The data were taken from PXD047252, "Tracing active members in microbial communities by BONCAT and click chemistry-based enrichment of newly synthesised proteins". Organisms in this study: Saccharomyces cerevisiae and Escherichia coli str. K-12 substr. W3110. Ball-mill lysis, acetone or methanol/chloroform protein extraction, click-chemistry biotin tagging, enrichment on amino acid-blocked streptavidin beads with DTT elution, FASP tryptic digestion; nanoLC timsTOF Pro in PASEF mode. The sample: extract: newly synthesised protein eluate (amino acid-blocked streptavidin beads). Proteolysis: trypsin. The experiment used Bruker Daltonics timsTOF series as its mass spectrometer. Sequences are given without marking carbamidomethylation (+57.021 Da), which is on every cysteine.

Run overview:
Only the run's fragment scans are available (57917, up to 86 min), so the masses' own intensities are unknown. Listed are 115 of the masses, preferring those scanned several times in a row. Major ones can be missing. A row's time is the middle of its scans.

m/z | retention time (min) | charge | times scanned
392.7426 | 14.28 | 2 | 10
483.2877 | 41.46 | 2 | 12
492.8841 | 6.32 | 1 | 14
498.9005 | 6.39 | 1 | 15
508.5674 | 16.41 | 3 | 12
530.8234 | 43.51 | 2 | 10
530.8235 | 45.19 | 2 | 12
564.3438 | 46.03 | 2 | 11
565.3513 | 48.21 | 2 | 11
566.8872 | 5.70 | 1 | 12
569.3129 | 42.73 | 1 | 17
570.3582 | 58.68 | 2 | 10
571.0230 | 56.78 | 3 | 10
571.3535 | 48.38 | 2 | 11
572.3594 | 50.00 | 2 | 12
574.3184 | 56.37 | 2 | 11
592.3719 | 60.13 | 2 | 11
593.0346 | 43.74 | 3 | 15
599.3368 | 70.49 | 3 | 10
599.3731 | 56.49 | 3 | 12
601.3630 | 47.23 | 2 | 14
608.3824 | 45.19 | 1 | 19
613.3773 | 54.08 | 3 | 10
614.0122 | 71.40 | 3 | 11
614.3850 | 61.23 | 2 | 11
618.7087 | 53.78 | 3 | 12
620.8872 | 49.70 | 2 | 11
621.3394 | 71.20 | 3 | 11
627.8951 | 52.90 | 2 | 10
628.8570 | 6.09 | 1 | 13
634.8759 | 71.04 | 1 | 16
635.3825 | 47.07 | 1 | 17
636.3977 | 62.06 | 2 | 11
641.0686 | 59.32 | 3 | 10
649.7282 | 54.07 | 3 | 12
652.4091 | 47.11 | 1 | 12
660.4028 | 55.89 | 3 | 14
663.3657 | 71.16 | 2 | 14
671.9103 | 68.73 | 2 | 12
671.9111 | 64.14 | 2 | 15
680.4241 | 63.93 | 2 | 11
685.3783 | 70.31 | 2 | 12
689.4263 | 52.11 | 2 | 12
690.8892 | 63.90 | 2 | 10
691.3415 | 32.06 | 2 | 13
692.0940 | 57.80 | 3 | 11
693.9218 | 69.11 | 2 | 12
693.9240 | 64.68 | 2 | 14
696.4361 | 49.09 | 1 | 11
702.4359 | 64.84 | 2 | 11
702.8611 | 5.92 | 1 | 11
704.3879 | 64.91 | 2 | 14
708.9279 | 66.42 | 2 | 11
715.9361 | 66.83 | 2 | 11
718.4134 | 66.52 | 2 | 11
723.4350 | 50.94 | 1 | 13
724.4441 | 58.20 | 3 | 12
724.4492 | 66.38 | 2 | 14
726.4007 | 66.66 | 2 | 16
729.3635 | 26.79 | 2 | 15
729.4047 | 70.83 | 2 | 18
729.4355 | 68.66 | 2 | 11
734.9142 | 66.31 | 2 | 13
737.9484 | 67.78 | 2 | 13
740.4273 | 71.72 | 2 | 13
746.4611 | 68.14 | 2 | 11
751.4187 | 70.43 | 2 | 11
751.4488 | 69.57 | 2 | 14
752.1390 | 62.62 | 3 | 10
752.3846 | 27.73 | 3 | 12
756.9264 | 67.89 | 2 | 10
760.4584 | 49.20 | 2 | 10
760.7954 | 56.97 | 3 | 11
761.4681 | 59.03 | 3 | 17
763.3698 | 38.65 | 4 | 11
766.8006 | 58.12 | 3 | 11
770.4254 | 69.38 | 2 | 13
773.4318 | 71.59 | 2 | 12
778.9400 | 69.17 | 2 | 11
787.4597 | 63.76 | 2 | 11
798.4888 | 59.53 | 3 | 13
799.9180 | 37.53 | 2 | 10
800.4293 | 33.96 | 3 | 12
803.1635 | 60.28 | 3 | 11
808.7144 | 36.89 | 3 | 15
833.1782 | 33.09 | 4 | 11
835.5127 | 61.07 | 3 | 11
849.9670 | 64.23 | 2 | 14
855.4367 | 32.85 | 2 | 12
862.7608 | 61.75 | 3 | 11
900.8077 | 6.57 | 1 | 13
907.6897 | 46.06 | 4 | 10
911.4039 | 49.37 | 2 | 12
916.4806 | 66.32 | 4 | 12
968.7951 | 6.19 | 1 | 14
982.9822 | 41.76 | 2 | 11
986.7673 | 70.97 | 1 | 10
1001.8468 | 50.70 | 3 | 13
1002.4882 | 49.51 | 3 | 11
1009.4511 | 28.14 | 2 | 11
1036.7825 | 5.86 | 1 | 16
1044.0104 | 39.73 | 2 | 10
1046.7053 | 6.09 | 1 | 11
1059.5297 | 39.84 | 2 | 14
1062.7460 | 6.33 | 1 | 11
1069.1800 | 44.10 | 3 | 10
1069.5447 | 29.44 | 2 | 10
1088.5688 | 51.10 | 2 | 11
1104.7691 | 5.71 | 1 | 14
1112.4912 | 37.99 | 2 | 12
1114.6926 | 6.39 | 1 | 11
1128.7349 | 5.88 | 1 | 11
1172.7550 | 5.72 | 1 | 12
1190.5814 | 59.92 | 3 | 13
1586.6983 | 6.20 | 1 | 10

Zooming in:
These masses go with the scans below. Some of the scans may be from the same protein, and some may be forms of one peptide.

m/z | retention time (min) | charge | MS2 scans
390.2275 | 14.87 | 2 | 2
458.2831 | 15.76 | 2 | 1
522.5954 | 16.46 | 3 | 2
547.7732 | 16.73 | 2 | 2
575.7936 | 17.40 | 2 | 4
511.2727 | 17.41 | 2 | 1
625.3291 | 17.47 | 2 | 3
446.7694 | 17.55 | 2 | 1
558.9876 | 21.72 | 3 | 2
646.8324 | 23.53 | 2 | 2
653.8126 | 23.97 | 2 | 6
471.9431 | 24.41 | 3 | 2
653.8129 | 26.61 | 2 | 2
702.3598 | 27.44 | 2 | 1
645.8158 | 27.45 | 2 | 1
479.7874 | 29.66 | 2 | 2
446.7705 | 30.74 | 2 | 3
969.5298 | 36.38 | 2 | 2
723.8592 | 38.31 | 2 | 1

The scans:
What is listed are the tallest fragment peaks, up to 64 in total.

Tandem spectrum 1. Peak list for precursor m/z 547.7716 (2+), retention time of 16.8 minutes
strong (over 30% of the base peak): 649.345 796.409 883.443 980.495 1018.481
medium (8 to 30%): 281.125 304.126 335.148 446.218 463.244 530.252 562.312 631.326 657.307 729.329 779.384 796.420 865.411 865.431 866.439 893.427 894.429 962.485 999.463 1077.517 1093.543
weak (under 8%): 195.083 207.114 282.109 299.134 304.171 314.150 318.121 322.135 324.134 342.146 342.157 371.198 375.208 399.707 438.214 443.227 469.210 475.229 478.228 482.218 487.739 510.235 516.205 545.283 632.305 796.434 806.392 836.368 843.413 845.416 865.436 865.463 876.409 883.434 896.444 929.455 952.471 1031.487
Peptide candidates: {"NPSFSVKCR": "confident, 99%"}
Protein: Cysteine synthase A (cysK, P0ABK6)
Fragment annotation: 281.125 = b3-H2O, 282.109 = b3-NH3, 299.134 = b3, 318.121 = y2-NH3, 335.148 = y2, 446.218 = y3-NH3, 463.244 = y3, 475.229 = int(SVKC), 516.205 = b5-NH3, 545.283 = y4-NH3, 562.312 = y4, 631.326 = y5-H2O, 632.305 = b6, 649.345 = y5, 779.384 = y6-NH3, 796.409 = y6, 865.436 = y7-H2O, 883.443 = y7, 962.485 = y8-H2O, 980.495 = y8

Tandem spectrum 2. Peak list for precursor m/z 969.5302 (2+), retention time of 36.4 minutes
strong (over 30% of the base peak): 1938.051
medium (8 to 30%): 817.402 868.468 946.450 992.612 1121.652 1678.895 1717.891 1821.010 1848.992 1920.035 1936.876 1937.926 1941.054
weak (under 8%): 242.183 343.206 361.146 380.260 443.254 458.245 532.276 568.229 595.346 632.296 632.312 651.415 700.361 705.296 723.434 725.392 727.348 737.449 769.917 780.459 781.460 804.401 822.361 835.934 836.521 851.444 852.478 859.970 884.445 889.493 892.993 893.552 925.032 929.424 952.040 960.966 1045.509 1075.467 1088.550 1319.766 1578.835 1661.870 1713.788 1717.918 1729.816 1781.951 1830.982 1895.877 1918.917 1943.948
Peptide candidates: {"GVLKPGVELVEPTSGNTGIA": "confident, 99%"}
Protein: Cysteine synthase A (cysK, P0ABK6)
Fragment annotation: 242.183 = a3, 380.260 = b4-H2O, 532.276 = y6, 595.346 = int(PGVELV), 651.415 = b7, 780.459 = b8, 817.402 = y9, 868.468 = b18^2, 893.552 = b9, 929.424 = y10-NH3, 946.450 = y10, 992.612 = b10, 1045.509 = y11, 1121.652 = b11, 1319.766 = b13, 1661.870 = b17-NH3, 1678.895 = b17, 1717.918 = b18-H2O, 1781.951 = y18, 1821.010 = a19, 1830.982 = b19-H2O, 1848.992 = b19, 1938.051 = precursor

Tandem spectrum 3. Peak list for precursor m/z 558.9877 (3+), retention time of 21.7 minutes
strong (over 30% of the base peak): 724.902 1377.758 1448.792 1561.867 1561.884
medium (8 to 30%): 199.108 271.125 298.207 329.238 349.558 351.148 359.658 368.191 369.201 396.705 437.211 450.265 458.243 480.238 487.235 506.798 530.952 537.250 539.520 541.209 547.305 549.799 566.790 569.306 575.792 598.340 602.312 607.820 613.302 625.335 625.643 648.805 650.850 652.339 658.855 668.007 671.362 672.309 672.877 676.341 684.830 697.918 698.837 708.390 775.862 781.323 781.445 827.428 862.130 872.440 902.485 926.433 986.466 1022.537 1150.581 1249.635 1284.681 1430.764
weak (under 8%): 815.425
Peptide candidates: {"ILAKVESRNPSFSVK": "fairly confident, 90%"}
Protein: Cysteine synthase A (cysK, P0ABK6)
Fragment annotation: 298.207 = b3, 566.790 = y10-H2O^2, 575.792 = y10^2, 598.340 = b11^2, 625.335 = y11^2, 724.902 = y13^2, 781.445 = y14^2, 1150.581 = y10, 1249.635 = y11, 1377.758 = y12, 1430.764 = y13-H2O, 1448.792 = y13, 1561.867 = y14

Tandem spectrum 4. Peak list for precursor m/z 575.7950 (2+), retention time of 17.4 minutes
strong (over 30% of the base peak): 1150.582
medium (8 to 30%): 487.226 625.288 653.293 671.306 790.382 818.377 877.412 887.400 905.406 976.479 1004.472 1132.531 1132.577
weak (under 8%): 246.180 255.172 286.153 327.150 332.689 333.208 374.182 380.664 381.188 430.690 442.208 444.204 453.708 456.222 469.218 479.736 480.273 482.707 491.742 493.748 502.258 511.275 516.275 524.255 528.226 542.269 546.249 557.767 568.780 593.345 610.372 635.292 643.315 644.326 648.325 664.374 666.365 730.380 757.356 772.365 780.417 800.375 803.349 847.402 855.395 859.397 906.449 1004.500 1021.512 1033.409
Peptide candidates: {"ESRNPSFSVK": "confident, 99%"}
Protein: Cysteine synthase A (cysK, P0ABK6)
Fragment annotation: 246.180 = y2, 327.150 = b6-H2O^2, 332.689 = y6^2, 333.208 = y3, 381.188 = y7-NH3^2, 444.204 = b8-H2O^2, 469.218 = b4-H2O, 480.273 = y4, 487.226 = b4, 493.748 = b9-H2O^2, 511.275 = y9^2, 643.315 = a6, 653.293 = b6-H2O, 664.374 = y6, 671.306 = b6, 790.382 = a7, 800.375 = b7-H2O, 818.377 = b7, 877.412 = a8, 887.400 = b8-H2O, 905.406 = b8, 976.479 = a9, 1004.472 = b9, 1004.500 = y9-NH3, 1150.582 = precursor

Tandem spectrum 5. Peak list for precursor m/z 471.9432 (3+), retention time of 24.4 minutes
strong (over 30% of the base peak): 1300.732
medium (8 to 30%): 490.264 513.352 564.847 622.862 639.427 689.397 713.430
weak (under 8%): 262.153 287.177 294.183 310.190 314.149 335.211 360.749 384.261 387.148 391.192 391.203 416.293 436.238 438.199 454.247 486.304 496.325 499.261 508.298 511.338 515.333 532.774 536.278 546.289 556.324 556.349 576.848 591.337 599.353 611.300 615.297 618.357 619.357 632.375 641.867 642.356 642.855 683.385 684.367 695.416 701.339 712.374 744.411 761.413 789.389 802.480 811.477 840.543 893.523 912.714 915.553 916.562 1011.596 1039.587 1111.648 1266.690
Peptide candidates: {"IGN[+0.9840]GRILAKVESR": "fairly confident, 95%"}
Protein: Cysteine synthase A (cysK, P0ABK6)
Fragment annotation: 262.153 = y2, 391.192 = y3, 490.264 = y4, 499.261 = b5, 556.324 = y10-NH3^2, 564.847 = y10^2, 576.848 = b11^2, 618.357 = y5, 641.867 = y12-H2O^2, 642.356 = y12-NH3^2, 642.855 = y12-NH3^2 isotope, 689.397 = y6, 802.480 = y7, 915.553 = y8, 1111.648 = y10-NH3, 1300.732 = y12

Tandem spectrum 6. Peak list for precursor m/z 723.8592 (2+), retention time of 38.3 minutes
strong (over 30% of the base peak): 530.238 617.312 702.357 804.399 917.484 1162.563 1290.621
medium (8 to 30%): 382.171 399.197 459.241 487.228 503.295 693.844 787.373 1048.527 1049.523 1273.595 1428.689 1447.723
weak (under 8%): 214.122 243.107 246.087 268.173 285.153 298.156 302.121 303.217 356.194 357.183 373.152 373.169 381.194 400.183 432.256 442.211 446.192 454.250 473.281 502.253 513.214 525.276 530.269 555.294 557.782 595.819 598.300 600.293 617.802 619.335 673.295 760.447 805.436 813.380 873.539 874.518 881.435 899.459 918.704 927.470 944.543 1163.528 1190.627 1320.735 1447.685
Peptide candidates: {"[+43.0058]-IGANMIWDAEKR": "leaning, 75%"}
Protein: Cysteine synthase A (cysK, P0ABK6), if the peptide is right
Fragment annotation: 214.122 = b2, 243.107 = int(GAN), 285.153 = b3, 303.217 = y2, 373.152 = int(WDA), 381.194 = b4-H2O, 382.171 = b4-NH3, 399.197 = b4, 432.256 = y3, 459.241 = y7^2, 503.295 = y4, 513.214 = b5-NH3, 530.238 = b5, 617.312 = y10^2, 787.373 = y6-NH3, 804.399 = y6, 899.459 = y7-H2O, 917.484 = y7, 1048.527 = y8, 1162.563 = y9, 1273.595 = y11-NH3, 1290.621 = y11

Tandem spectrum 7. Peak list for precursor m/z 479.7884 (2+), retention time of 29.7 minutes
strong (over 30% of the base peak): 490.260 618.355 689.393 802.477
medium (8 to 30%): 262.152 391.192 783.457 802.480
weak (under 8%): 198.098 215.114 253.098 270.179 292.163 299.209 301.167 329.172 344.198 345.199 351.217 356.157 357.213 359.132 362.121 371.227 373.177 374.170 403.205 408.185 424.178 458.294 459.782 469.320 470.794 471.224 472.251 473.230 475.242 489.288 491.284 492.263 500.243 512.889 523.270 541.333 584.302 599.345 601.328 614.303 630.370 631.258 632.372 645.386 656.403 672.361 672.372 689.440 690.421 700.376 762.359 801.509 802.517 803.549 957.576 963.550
Against scan 5, the neutral mass is about 455.25 Da lighter. Shared peaks include scan 5's y2, y3, y4, y5, y6 and y7.
Peptide candidates: {"[+43.0058]-ILAKVESR": "fairly confident, 90%"}
Protein: Cysteine synthase A (cysK, P0ABK6)
Fragment annotation: 262.152 = y2, 270.179 = b2, 299.209 = int(AKV), 301.167 = y5-NH3^2, 345.199 = y6^2, 357.213 = int(KVE), 373.177 = y3-H2O, 374.170 = y3-NH3, 391.192 = y3, 472.251 = y4-H2O, 473.230 = y4-NH3, 490.260 = y4, 601.328 = y5-NH3, 618.355 = y5, 672.372 = y6-NH3, 689.393 = y6, 802.477 = y7

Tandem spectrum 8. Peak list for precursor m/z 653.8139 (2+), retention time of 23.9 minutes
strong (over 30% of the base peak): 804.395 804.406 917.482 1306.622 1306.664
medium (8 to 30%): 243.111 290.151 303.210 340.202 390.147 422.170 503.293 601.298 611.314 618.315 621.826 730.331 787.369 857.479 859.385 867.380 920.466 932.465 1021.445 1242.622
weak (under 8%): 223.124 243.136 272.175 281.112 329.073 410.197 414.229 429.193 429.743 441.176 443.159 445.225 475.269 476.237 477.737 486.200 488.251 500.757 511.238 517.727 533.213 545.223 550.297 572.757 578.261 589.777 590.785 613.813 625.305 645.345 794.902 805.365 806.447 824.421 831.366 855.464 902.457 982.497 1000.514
Peptide candidates: {"GANM[+15.9949]IWDAEKR": "confident, 99%"}
Protein: Cysteine synthase A (cysK, P0ABK6)
Fragment annotation: 243.111 = b3, 303.210 = y2, 390.147 = b4, 486.200 = b5-NH3, 503.293 = y4, 589.777 = y9^2, 601.298 = y5-NH3, 618.315 = y5, 625.305 = y10^2, 787.369 = y6-NH3, 804.395 = y6, 917.482 = y7, 1000.514 = y8-CH4SO, 1306.622 = precursor

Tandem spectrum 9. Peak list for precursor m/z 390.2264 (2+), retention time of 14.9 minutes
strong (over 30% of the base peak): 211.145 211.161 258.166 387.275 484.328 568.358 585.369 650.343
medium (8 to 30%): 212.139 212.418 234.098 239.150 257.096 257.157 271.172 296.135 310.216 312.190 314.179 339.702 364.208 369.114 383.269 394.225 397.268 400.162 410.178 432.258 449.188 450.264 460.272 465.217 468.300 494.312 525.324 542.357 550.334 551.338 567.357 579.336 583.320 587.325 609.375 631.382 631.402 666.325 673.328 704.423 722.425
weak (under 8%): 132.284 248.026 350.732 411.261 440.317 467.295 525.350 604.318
Peptide candidates: {"GHTPLVR": "fairly confident, 95%"}
Protein: Cysteine synthase A (cysK, P0ABK6)
Fragment annotation: 257.157 = y2-NH3, 296.135 = b3, 312.190 = int(TPL), 387.275 = y3, 411.261 = int(TPLV), 467.295 = y4-NH3, 484.328 = y4, 567.357 = y5-H2O, 585.369 = y5, 587.325 = b6-H2O, 704.423 = y6-H2O, 722.425 = y6

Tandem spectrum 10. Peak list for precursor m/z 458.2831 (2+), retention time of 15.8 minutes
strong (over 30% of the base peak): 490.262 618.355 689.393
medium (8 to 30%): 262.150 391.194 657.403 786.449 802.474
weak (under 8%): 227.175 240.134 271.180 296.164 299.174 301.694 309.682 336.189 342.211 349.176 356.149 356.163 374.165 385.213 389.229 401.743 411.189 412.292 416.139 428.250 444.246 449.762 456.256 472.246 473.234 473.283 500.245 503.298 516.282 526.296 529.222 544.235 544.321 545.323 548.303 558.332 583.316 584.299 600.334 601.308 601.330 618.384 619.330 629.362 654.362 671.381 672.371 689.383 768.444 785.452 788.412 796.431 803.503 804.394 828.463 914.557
Relative to scan 7, the neutral mass is about 43.01 Da lighter. Recurring here: that scan's y2, y3, y4, y5, y6 and y7. Shifted by that mass: scan 7's b2 to 227.175.
Peptide candidates: {"ILAKVESR": "confident, 99%"}
Protein: Cysteine synthase A (cysK, P0ABK6)
Fragment annotation: 227.175 = b2, 262.150 = y2, 309.682 = y5^2, 374.165 = y3-NH3, 391.194 = y3, 401.743 = y7^2, 412.292 = int(LAKV), 428.250 = int(AKVE), 444.246 = int(KVES), 472.246 = y4-H2O, 473.234 = y4-NH3, 490.262 = y4, 601.330 = y5-NH3, 618.355 = y5, 671.381 = y6-H2O, 672.371 = y6-NH3, 689.393 = y6, 785.452 = y7-NH3, 802.474 = y7

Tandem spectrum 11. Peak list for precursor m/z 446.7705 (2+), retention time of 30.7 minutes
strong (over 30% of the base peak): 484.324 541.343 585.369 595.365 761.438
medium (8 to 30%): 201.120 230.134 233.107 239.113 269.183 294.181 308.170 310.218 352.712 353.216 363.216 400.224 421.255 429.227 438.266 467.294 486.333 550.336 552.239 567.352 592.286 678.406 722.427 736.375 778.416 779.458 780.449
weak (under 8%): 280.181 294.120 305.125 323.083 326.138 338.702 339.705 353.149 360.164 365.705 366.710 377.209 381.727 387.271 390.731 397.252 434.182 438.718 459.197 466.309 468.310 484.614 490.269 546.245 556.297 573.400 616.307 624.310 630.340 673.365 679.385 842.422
Against scan 9, the neutral mass is about 113.09 Da heavier. Recurring here: that scan's y3, y4, y5 and y6.
Peptide candidates: {"IGHTPLVR": "confident, 99%"}
Protein: Cysteine synthase A (cysK, P0ABK6)
Fragment annotation: 239.113 = int(HT), 308.170 = b3, 352.712 = y6-H2O^2, 387.271 = y3, 466.309 = y4-H2O, 467.294 = y4-NH3, 484.324 = y4, 585.369 = y5, 722.427 = y6, 761.438 = y7-H2O, 779.458 = y7

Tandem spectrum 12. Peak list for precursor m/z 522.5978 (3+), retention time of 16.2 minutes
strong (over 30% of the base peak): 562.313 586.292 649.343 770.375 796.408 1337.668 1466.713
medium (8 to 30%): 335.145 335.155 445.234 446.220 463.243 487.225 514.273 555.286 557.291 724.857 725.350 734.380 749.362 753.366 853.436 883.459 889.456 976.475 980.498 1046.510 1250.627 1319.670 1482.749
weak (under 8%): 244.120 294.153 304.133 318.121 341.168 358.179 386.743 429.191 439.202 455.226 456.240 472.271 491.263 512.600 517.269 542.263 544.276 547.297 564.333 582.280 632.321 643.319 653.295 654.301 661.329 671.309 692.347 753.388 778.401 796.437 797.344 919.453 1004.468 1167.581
Against scan 1, the neutral mass is about 471.24 Da heavier. Shared peaks include that scan's y2, y3, y4, y5, y6, y7 and y8. Shifted by that mass: scan 1's b3 to 770.375 (b7 here).
Peptide candidates: {"VESRNPSFSVKCR": "confident, 99%"}
Protein: Cysteine synthase A (cysK, P0ABK6)
Fragment annotation: 318.121 = y2-NH3, 335.145 = y2, 358.179 = int(SRN), 445.234 = y3-H2O, 446.220 = y3-NH3, 455.226 = b4-NH3, 463.243 = y3, 487.225 = int(ESRN), 562.313 = y4, 586.292 = b5, 632.321 = y5-NH3, 649.343 = y5, 724.857 = y12-H2O^2, 725.350 = y12-NH3^2, 770.375 = b7, 778.401 = y6-H2O, 796.408 = y6, 883.459 = y7, 976.475 = a9, 980.498 = y8, 1004.468 = b9, 1250.627 = y10, 1319.670 = y11-H2O, 1337.668 = y11, 1466.713 = y12

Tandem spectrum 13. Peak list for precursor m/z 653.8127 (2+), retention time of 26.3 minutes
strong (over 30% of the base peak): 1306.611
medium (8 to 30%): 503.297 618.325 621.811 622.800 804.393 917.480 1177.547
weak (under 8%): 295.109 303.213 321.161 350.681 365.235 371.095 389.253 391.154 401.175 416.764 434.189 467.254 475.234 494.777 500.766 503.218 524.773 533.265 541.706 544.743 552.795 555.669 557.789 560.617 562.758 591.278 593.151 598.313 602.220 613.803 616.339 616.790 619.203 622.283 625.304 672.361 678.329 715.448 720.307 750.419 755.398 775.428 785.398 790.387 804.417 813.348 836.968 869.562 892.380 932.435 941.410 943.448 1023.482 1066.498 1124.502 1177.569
The same precursor as scan 8, but 2 min later. The peaks in common include that scan's y2, y4, y5, y6, y7 and y10^2.
Peptide candidates: {"GANM[+15.9949]IWDAEKR": "confident, 99%"}
Protein: Cysteine synthase A (cysK, P0ABK6)
Fragment annotation: 303.213 = y2, 503.297 = y4, 616.790 = y10-NH3^2, 618.325 = y5, 621.811 = precursor-CH4SO^2, 625.304 = y10^2, 804.393 = y6, 917.480 = y7, 1306.611 = precursor

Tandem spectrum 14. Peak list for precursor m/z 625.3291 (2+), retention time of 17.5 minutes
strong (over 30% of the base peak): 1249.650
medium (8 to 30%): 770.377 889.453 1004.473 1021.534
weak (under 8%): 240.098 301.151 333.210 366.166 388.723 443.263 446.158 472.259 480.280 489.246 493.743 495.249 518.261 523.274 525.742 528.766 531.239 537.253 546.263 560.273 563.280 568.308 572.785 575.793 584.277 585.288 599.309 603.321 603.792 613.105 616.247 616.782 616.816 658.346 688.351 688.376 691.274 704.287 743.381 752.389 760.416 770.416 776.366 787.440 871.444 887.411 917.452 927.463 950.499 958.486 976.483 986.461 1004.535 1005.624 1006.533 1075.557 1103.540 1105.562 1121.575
Compared with scan 4, the neutral mass is about 99.07 Da heavier. The peaks in common include scan 4's y3 and y4. Shifted by that mass: that scan's b6 to 770.377 (b7 here), b7 to 917.452 (b8 here), b8 to 1004.473 (b9 here), b9 to 1103.540 (b10 here).
Peptide candidates: {"VESRNPSFSVK": "confident, 99%"}
Protein: Cysteine synthase A (cysK, P0ABK6)
Fragment annotation: 333.210 = y3, 480.280 = y4, 493.743 = b9-H2O^2, 518.261 = int(PSFSV), 575.793 = y10^2, 616.816 = precursor-NH3^2, 770.377 = b7, 889.453 = a8, 917.452 = b8, 976.483 = a9, 986.461 = b9-H2O, 1004.473 = b9, 1021.534 = y9, 1103.540 = b10, 1249.650 = precursor

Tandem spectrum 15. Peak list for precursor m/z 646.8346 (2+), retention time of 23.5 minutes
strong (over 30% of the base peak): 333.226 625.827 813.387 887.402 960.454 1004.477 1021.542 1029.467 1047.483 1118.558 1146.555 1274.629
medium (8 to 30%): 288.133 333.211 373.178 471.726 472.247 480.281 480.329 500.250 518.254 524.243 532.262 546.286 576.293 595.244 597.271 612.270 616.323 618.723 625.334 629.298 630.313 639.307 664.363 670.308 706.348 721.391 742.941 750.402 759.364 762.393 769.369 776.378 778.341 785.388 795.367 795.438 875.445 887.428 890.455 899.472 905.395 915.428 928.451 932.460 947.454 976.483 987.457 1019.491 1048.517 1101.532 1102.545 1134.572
Against scan 14, this peptide measures about 43.01 Da heavier. Recurring here: that scan's y3, y4 and y9. Shifted by that mass: scan 14's b7 to 813.387, b8 to 960.454, b9 to 1047.483, b10 to 1146.555.
Peptide candidates: {"[+43.0058]-VESRNPSFSVK": "fairly confident, 85%"}
Protein: Cysteine synthase A (cysK, P0ABK6)
Fragment annotation: 333.211 = y3, 471.726 = b8-H2O^2, 480.281 = y4, 524.243 = b9^2, 612.270 = b5-NH3, 629.298 = b5, 664.363 = y6, 785.388 = a7, 795.367 = b7-H2O, 813.387 = b7, 932.460 = a8, 960.454 = b8, 1019.491 = a9, 1021.542 = y9, 1029.467 = b9-H2O, 1047.483 = b9, 1118.558 = a10, 1146.555 = b10

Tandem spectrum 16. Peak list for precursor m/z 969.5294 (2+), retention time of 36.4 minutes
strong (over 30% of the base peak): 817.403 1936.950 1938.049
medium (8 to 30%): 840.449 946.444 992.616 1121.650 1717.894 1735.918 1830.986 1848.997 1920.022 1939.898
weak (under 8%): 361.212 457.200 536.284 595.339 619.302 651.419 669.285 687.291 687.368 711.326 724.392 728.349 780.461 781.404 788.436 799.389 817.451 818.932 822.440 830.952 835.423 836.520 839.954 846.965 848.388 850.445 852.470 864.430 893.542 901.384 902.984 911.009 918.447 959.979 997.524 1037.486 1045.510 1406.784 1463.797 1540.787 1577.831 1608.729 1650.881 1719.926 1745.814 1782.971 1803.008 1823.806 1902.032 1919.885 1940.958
The same precursor as scan 2 and at about the same time. Shared peaks include that scan's b8, b9, b10, b11, b19, y9, y10 and y11.
Peptide candidates: {"GVLKPGVELVEPTSGNTGIA": "confident, 99%"}
Protein: Cysteine synthase A (cysK, P0ABK6)
Fragment annotation: 361.212 = y4, 457.200 = int(PTSGN), 595.339 = int(PGVELV), 619.302 = y7, 651.419 = b7, 780.461 = b8, 799.389 = y9-H2O, 817.403 = y9, 830.952 = b17-H2O^2, 839.954 = b17^2, 840.449 = b17^2 isotope, 893.542 = b9, 946.444 = y10, 992.616 = b10, 1045.510 = y11, 1121.650 = b11, 1406.784 = b14, 1463.797 = b15, 1540.787 = y16, 1577.831 = b16, 1650.881 = y17-H2O, 1717.894 = b18-H2O, 1735.918 = b18, 1830.986 = b19-H2O, 1848.997 = b19, 1938.049 = precursor

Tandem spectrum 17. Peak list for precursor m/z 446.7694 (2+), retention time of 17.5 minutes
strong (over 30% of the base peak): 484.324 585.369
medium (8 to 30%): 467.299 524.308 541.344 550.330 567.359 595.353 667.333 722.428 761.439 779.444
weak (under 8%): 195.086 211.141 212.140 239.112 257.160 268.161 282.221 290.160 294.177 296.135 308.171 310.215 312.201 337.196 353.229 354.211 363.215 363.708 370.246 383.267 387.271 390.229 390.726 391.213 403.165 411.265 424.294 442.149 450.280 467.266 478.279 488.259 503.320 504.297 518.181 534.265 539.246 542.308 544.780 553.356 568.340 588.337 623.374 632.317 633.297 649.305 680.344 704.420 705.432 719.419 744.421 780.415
Same precursor as scan 11, but 13 min earlier. Shared peaks include scan 11's b3, y3, y4, y5, y6 and y7.
Peptide candidates: {"IGHTPLVR": "confident, 99%"}
Protein: Cysteine synthase A (cysK, P0ABK6)
Fragment annotation: 195.086 = int(GH), 239.112 = int(HT), 257.160 = y2-NH3, 290.160 = b3-H2O, 296.135 = int(GHT), 308.171 = b3, 310.215 = int(PLV), 370.246 = y3-NH3, 387.271 = y3, 390.229 = y7^2, 391.213 = b4-H2O, 467.299 = y4-NH3, 484.324 = y4, 488.259 = b5-H2O, 567.359 = y5-H2O, 568.340 = y5-NH3, 585.369 = y5, 704.420 = y6-H2O, 722.428 = y6, 761.439 = y7-H2O, 779.444 = y7

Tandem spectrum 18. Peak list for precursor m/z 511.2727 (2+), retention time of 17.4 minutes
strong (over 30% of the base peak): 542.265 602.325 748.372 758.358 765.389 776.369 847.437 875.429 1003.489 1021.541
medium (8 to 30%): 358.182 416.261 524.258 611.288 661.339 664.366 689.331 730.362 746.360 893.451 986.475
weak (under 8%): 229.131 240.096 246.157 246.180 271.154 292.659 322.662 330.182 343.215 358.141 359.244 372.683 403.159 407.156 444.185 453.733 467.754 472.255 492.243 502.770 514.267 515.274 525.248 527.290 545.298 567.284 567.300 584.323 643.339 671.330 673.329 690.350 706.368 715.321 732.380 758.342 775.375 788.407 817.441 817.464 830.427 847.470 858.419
Relative to scan 4, this peptide measures about 129.04 Da lighter. The peaks in common include scan 4's y2 and y6. Moved by the same mass: scan 4's b4 to 358.182 (b3 here), b6 to 542.265 (b5 here), b7 to 689.331 (b6 here), b8 to 776.369 (b7 here), b9 to 875.429 (b8 here).
Peptide candidates: {"SRNPSFSVK": "confident, 99%"}
Protein: Cysteine synthase A (cysK, P0ABK6)
Fragment annotation: 246.180 = y2, 330.182 = a3, 358.182 = b3, 467.754 = y8^2, 514.267 = a5, 524.258 = b5-H2O, 525.248 = b5-NH3, 542.265 = b5, 567.300 = y5, 661.339 = a6, 664.366 = y6, 671.330 = b6-H2O, 689.331 = b6, 748.372 = a7, 758.358 = b7-H2O, 776.369 = b7, 847.437 = a8, 858.419 = b8-NH3, 875.429 = b8, 1021.541 = precursor

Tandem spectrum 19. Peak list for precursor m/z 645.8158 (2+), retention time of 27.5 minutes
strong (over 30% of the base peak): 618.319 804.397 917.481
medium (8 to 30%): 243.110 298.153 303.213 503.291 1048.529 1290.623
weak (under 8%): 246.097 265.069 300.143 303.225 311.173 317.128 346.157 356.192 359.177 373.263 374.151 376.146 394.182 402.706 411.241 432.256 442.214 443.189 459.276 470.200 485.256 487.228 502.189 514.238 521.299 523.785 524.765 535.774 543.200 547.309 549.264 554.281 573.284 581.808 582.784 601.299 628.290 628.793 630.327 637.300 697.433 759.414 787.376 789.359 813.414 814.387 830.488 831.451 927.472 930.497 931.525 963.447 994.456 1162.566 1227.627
Relative to scan 13, this peptide measures about 15.99 Da lighter. Shared peaks include that scan's y2, y4, y5, y6 and y7.
Peptide candidates: {"GANMIWDAEKR": "confident, 99%"}
Protein: Cysteine synthase A (cysK, P0ABK6)
Fragment annotation: 243.110 = b3, 303.213 = y2, 317.128 = int(ANM), 346.157 = a4, 359.177 = int(NMI), 374.151 = b4, 394.182 = y6-NH3^2, 402.706 = y6^2, 432.256 = y3, 470.200 = b5-NH3, 487.228 = b5, 502.189 = int(WDAE), 503.291 = y4, 524.765 = y8^2, 573.284 = y9-NH3^2, 601.299 = y5-NH3, 618.319 = y5, 637.300 = precursor-NH3^2, 787.376 = y6-NH3, 804.397 = y6, 917.481 = y7, 1048.529 = y8, 1162.566 = y9, 1290.623 = precursor

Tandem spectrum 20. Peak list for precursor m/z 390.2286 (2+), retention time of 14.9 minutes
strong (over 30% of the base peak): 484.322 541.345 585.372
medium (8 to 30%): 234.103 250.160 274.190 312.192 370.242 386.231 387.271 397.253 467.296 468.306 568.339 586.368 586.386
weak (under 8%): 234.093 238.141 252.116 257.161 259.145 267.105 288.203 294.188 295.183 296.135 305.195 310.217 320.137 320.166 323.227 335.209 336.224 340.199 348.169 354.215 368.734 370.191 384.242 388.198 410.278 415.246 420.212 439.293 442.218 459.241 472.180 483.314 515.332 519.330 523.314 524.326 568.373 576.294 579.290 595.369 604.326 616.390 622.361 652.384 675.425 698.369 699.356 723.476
The same precursor as scan 9 and at about the same time. Shared peaks include scan 9's b3, y3, y4 and y5.
Peptide candidates: {"GHTPLVR": "fairly confident, 90%"}
Protein: Cysteine synthase A (cysK, P0ABK6)
Fragment annotation: 257.161 = y2-NH3, 274.190 = y2, 296.135 = b3, 312.192 = int(TPL), 370.242 = y3-NH3, 387.271 = y3, 467.296 = y4-NH3, 484.322 = y4, 568.339 = y5-NH3, 585.372 = y5

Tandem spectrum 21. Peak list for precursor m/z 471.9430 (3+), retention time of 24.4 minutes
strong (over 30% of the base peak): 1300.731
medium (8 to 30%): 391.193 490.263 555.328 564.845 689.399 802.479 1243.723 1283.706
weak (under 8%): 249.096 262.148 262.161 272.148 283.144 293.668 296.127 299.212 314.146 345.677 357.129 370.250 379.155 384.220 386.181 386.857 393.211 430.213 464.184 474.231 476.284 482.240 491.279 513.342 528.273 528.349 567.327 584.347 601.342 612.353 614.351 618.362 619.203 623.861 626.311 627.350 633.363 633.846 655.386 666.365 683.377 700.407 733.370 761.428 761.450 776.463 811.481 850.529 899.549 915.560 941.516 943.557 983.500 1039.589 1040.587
Same precursor as scan 5 and at about the same time. Shared peaks include scan 5's y3, y4, y5, y6, y7, y8, y10^2 and y12.
Peptide candidates: {"IGN[+0.9840]GRILAKVESR": "confident, 98%"}
Protein: Cysteine synthase A (cysK, P0ABK6)
Fragment annotation: 262.148 = y2, 386.181 = int(GN[+0.9840]GR), 391.193 = y3, 482.240 = b5-NH3, 490.263 = y4, 564.845 = y10^2, 612.353 = b6, 618.362 = y5, 689.399 = y6, 802.479 = y7, 915.560 = y8, 1243.723 = y11, 1283.706 = y12-NH3, 1300.731 = y12

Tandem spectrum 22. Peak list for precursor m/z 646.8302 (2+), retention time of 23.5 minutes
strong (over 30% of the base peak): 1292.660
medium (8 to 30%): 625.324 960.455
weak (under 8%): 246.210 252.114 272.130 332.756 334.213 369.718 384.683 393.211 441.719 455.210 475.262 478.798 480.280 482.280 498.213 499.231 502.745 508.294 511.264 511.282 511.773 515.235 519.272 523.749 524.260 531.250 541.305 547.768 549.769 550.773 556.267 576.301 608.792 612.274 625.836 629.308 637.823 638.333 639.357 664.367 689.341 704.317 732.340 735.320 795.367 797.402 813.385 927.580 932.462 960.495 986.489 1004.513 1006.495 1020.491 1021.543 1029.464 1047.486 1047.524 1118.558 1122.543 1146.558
The same precursor as scan 15 and at about the same time. Recurring here: scan 15's b7, b8, b9, b10, y4, y6 and y9.
Peptide candidates: {"[+43.0058]-VESRNPSFSVK": "leaning, 80%"}
Protein: Cysteine synthase A (cysK, P0ABK6), if the peptide is right
Fragment annotation: 480.280 = y4, 612.274 = b5-NH3, 637.823 = precursor-H2O^2, 664.367 = y6, 813.385 = b7, 932.462 = a8, 960.455 = b8, 1004.513 = y9-NH3, 1021.543 = y9, 1047.486 = b9, 1118.558 = a10, 1146.558 = b10, 1292.660 = precursor

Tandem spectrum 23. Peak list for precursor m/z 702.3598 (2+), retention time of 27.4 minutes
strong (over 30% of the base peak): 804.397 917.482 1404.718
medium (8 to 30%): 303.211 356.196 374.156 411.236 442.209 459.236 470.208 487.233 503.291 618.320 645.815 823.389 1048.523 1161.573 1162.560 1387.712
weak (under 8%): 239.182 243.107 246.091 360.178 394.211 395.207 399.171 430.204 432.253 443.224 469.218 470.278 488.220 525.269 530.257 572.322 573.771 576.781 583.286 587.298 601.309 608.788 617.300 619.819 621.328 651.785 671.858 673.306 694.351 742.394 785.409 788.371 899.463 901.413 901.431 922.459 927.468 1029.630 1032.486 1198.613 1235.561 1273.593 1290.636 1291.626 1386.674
Compared with scan 19, this peptide measures about 113.09 Da heavier. The peaks in common include that scan's y2, y3, y4, y5, y6, y7, y8 and y9. Moved by the same mass: that scan's b3 to 356.196 (b4 here), b4 to 487.233 (b5 here).
Peptide candidates: {"IGANMIWDAEKR": "confident, 99%"}
Protein: Cysteine synthase A (cysK, P0ABK6)
Fragment annotation: 243.107 = int(GAN), 246.091 = int(NM), 303.211 = y2, 356.196 = b4, 432.253 = y3, 459.236 = y7^2, 469.218 = b5-H2O, 470.208 = b5-NH3, 487.233 = b5, 503.291 = y4, 583.286 = b6-NH3, 608.788 = y10-NH3^2, 617.300 = y10^2, 618.320 = y5, 645.815 = y11^2, 804.397 = y6, 899.463 = y7-H2O, 901.431 = b8, 917.482 = y7, 1048.523 = y8, 1162.560 = y9, 1273.593 = y11-NH3, 1290.636 = y11

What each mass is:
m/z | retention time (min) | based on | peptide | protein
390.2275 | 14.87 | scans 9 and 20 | GHTPLVR | cysK
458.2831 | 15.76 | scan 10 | ILAKVESR | cysK
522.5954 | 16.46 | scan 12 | VESRNPSFSVKCR | cysK
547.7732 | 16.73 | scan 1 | NPSFSVKCR | cysK
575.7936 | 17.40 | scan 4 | ESRNPSFSVK | cysK
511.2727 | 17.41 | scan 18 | SRNPSFSVK | cysK
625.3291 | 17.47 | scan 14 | VESRNPSFSVK | cysK
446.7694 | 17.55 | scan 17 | IGHTPLVR | cysK
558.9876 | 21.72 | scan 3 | ILAKVESRNPSFSVK | cysK
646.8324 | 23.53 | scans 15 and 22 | [+43.0058]-VESRNPSFSVK | cysK
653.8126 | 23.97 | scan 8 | GANM[+15.9949]IWDAEKR | cysK
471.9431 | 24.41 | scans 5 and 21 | IGN[+0.9840]GRILAKVESR | cysK
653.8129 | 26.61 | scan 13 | GANM[+15.9949]IWDAEKR | cysK
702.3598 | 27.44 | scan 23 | IGANMIWDAEKR | cysK
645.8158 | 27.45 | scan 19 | GANMIWDAEKR | cysK
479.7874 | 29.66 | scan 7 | [+43.0058]-ILAKVESR | cysK
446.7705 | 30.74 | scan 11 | IGHTPLVR | cysK
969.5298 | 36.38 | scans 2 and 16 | GVLKPGVELVEPTSGNTGIA | cysK
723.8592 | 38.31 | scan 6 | [+43.0058]-IGANMIWDAEKR (uncertain) | cysK, if the peptide is right

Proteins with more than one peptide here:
- Scans 1, 2, 3, 4, 5, 7, 8, 9, 10, 11, 12, 13, 14, 15, 16, 17, 18, 19, 20, 21 and 23: 13 peptides of Cysteine synthase A (cysK, P0ABK6). These scans cover residues 12-19 and 23-76 of its 323 residues. Scans 6 and 22 may belong here too.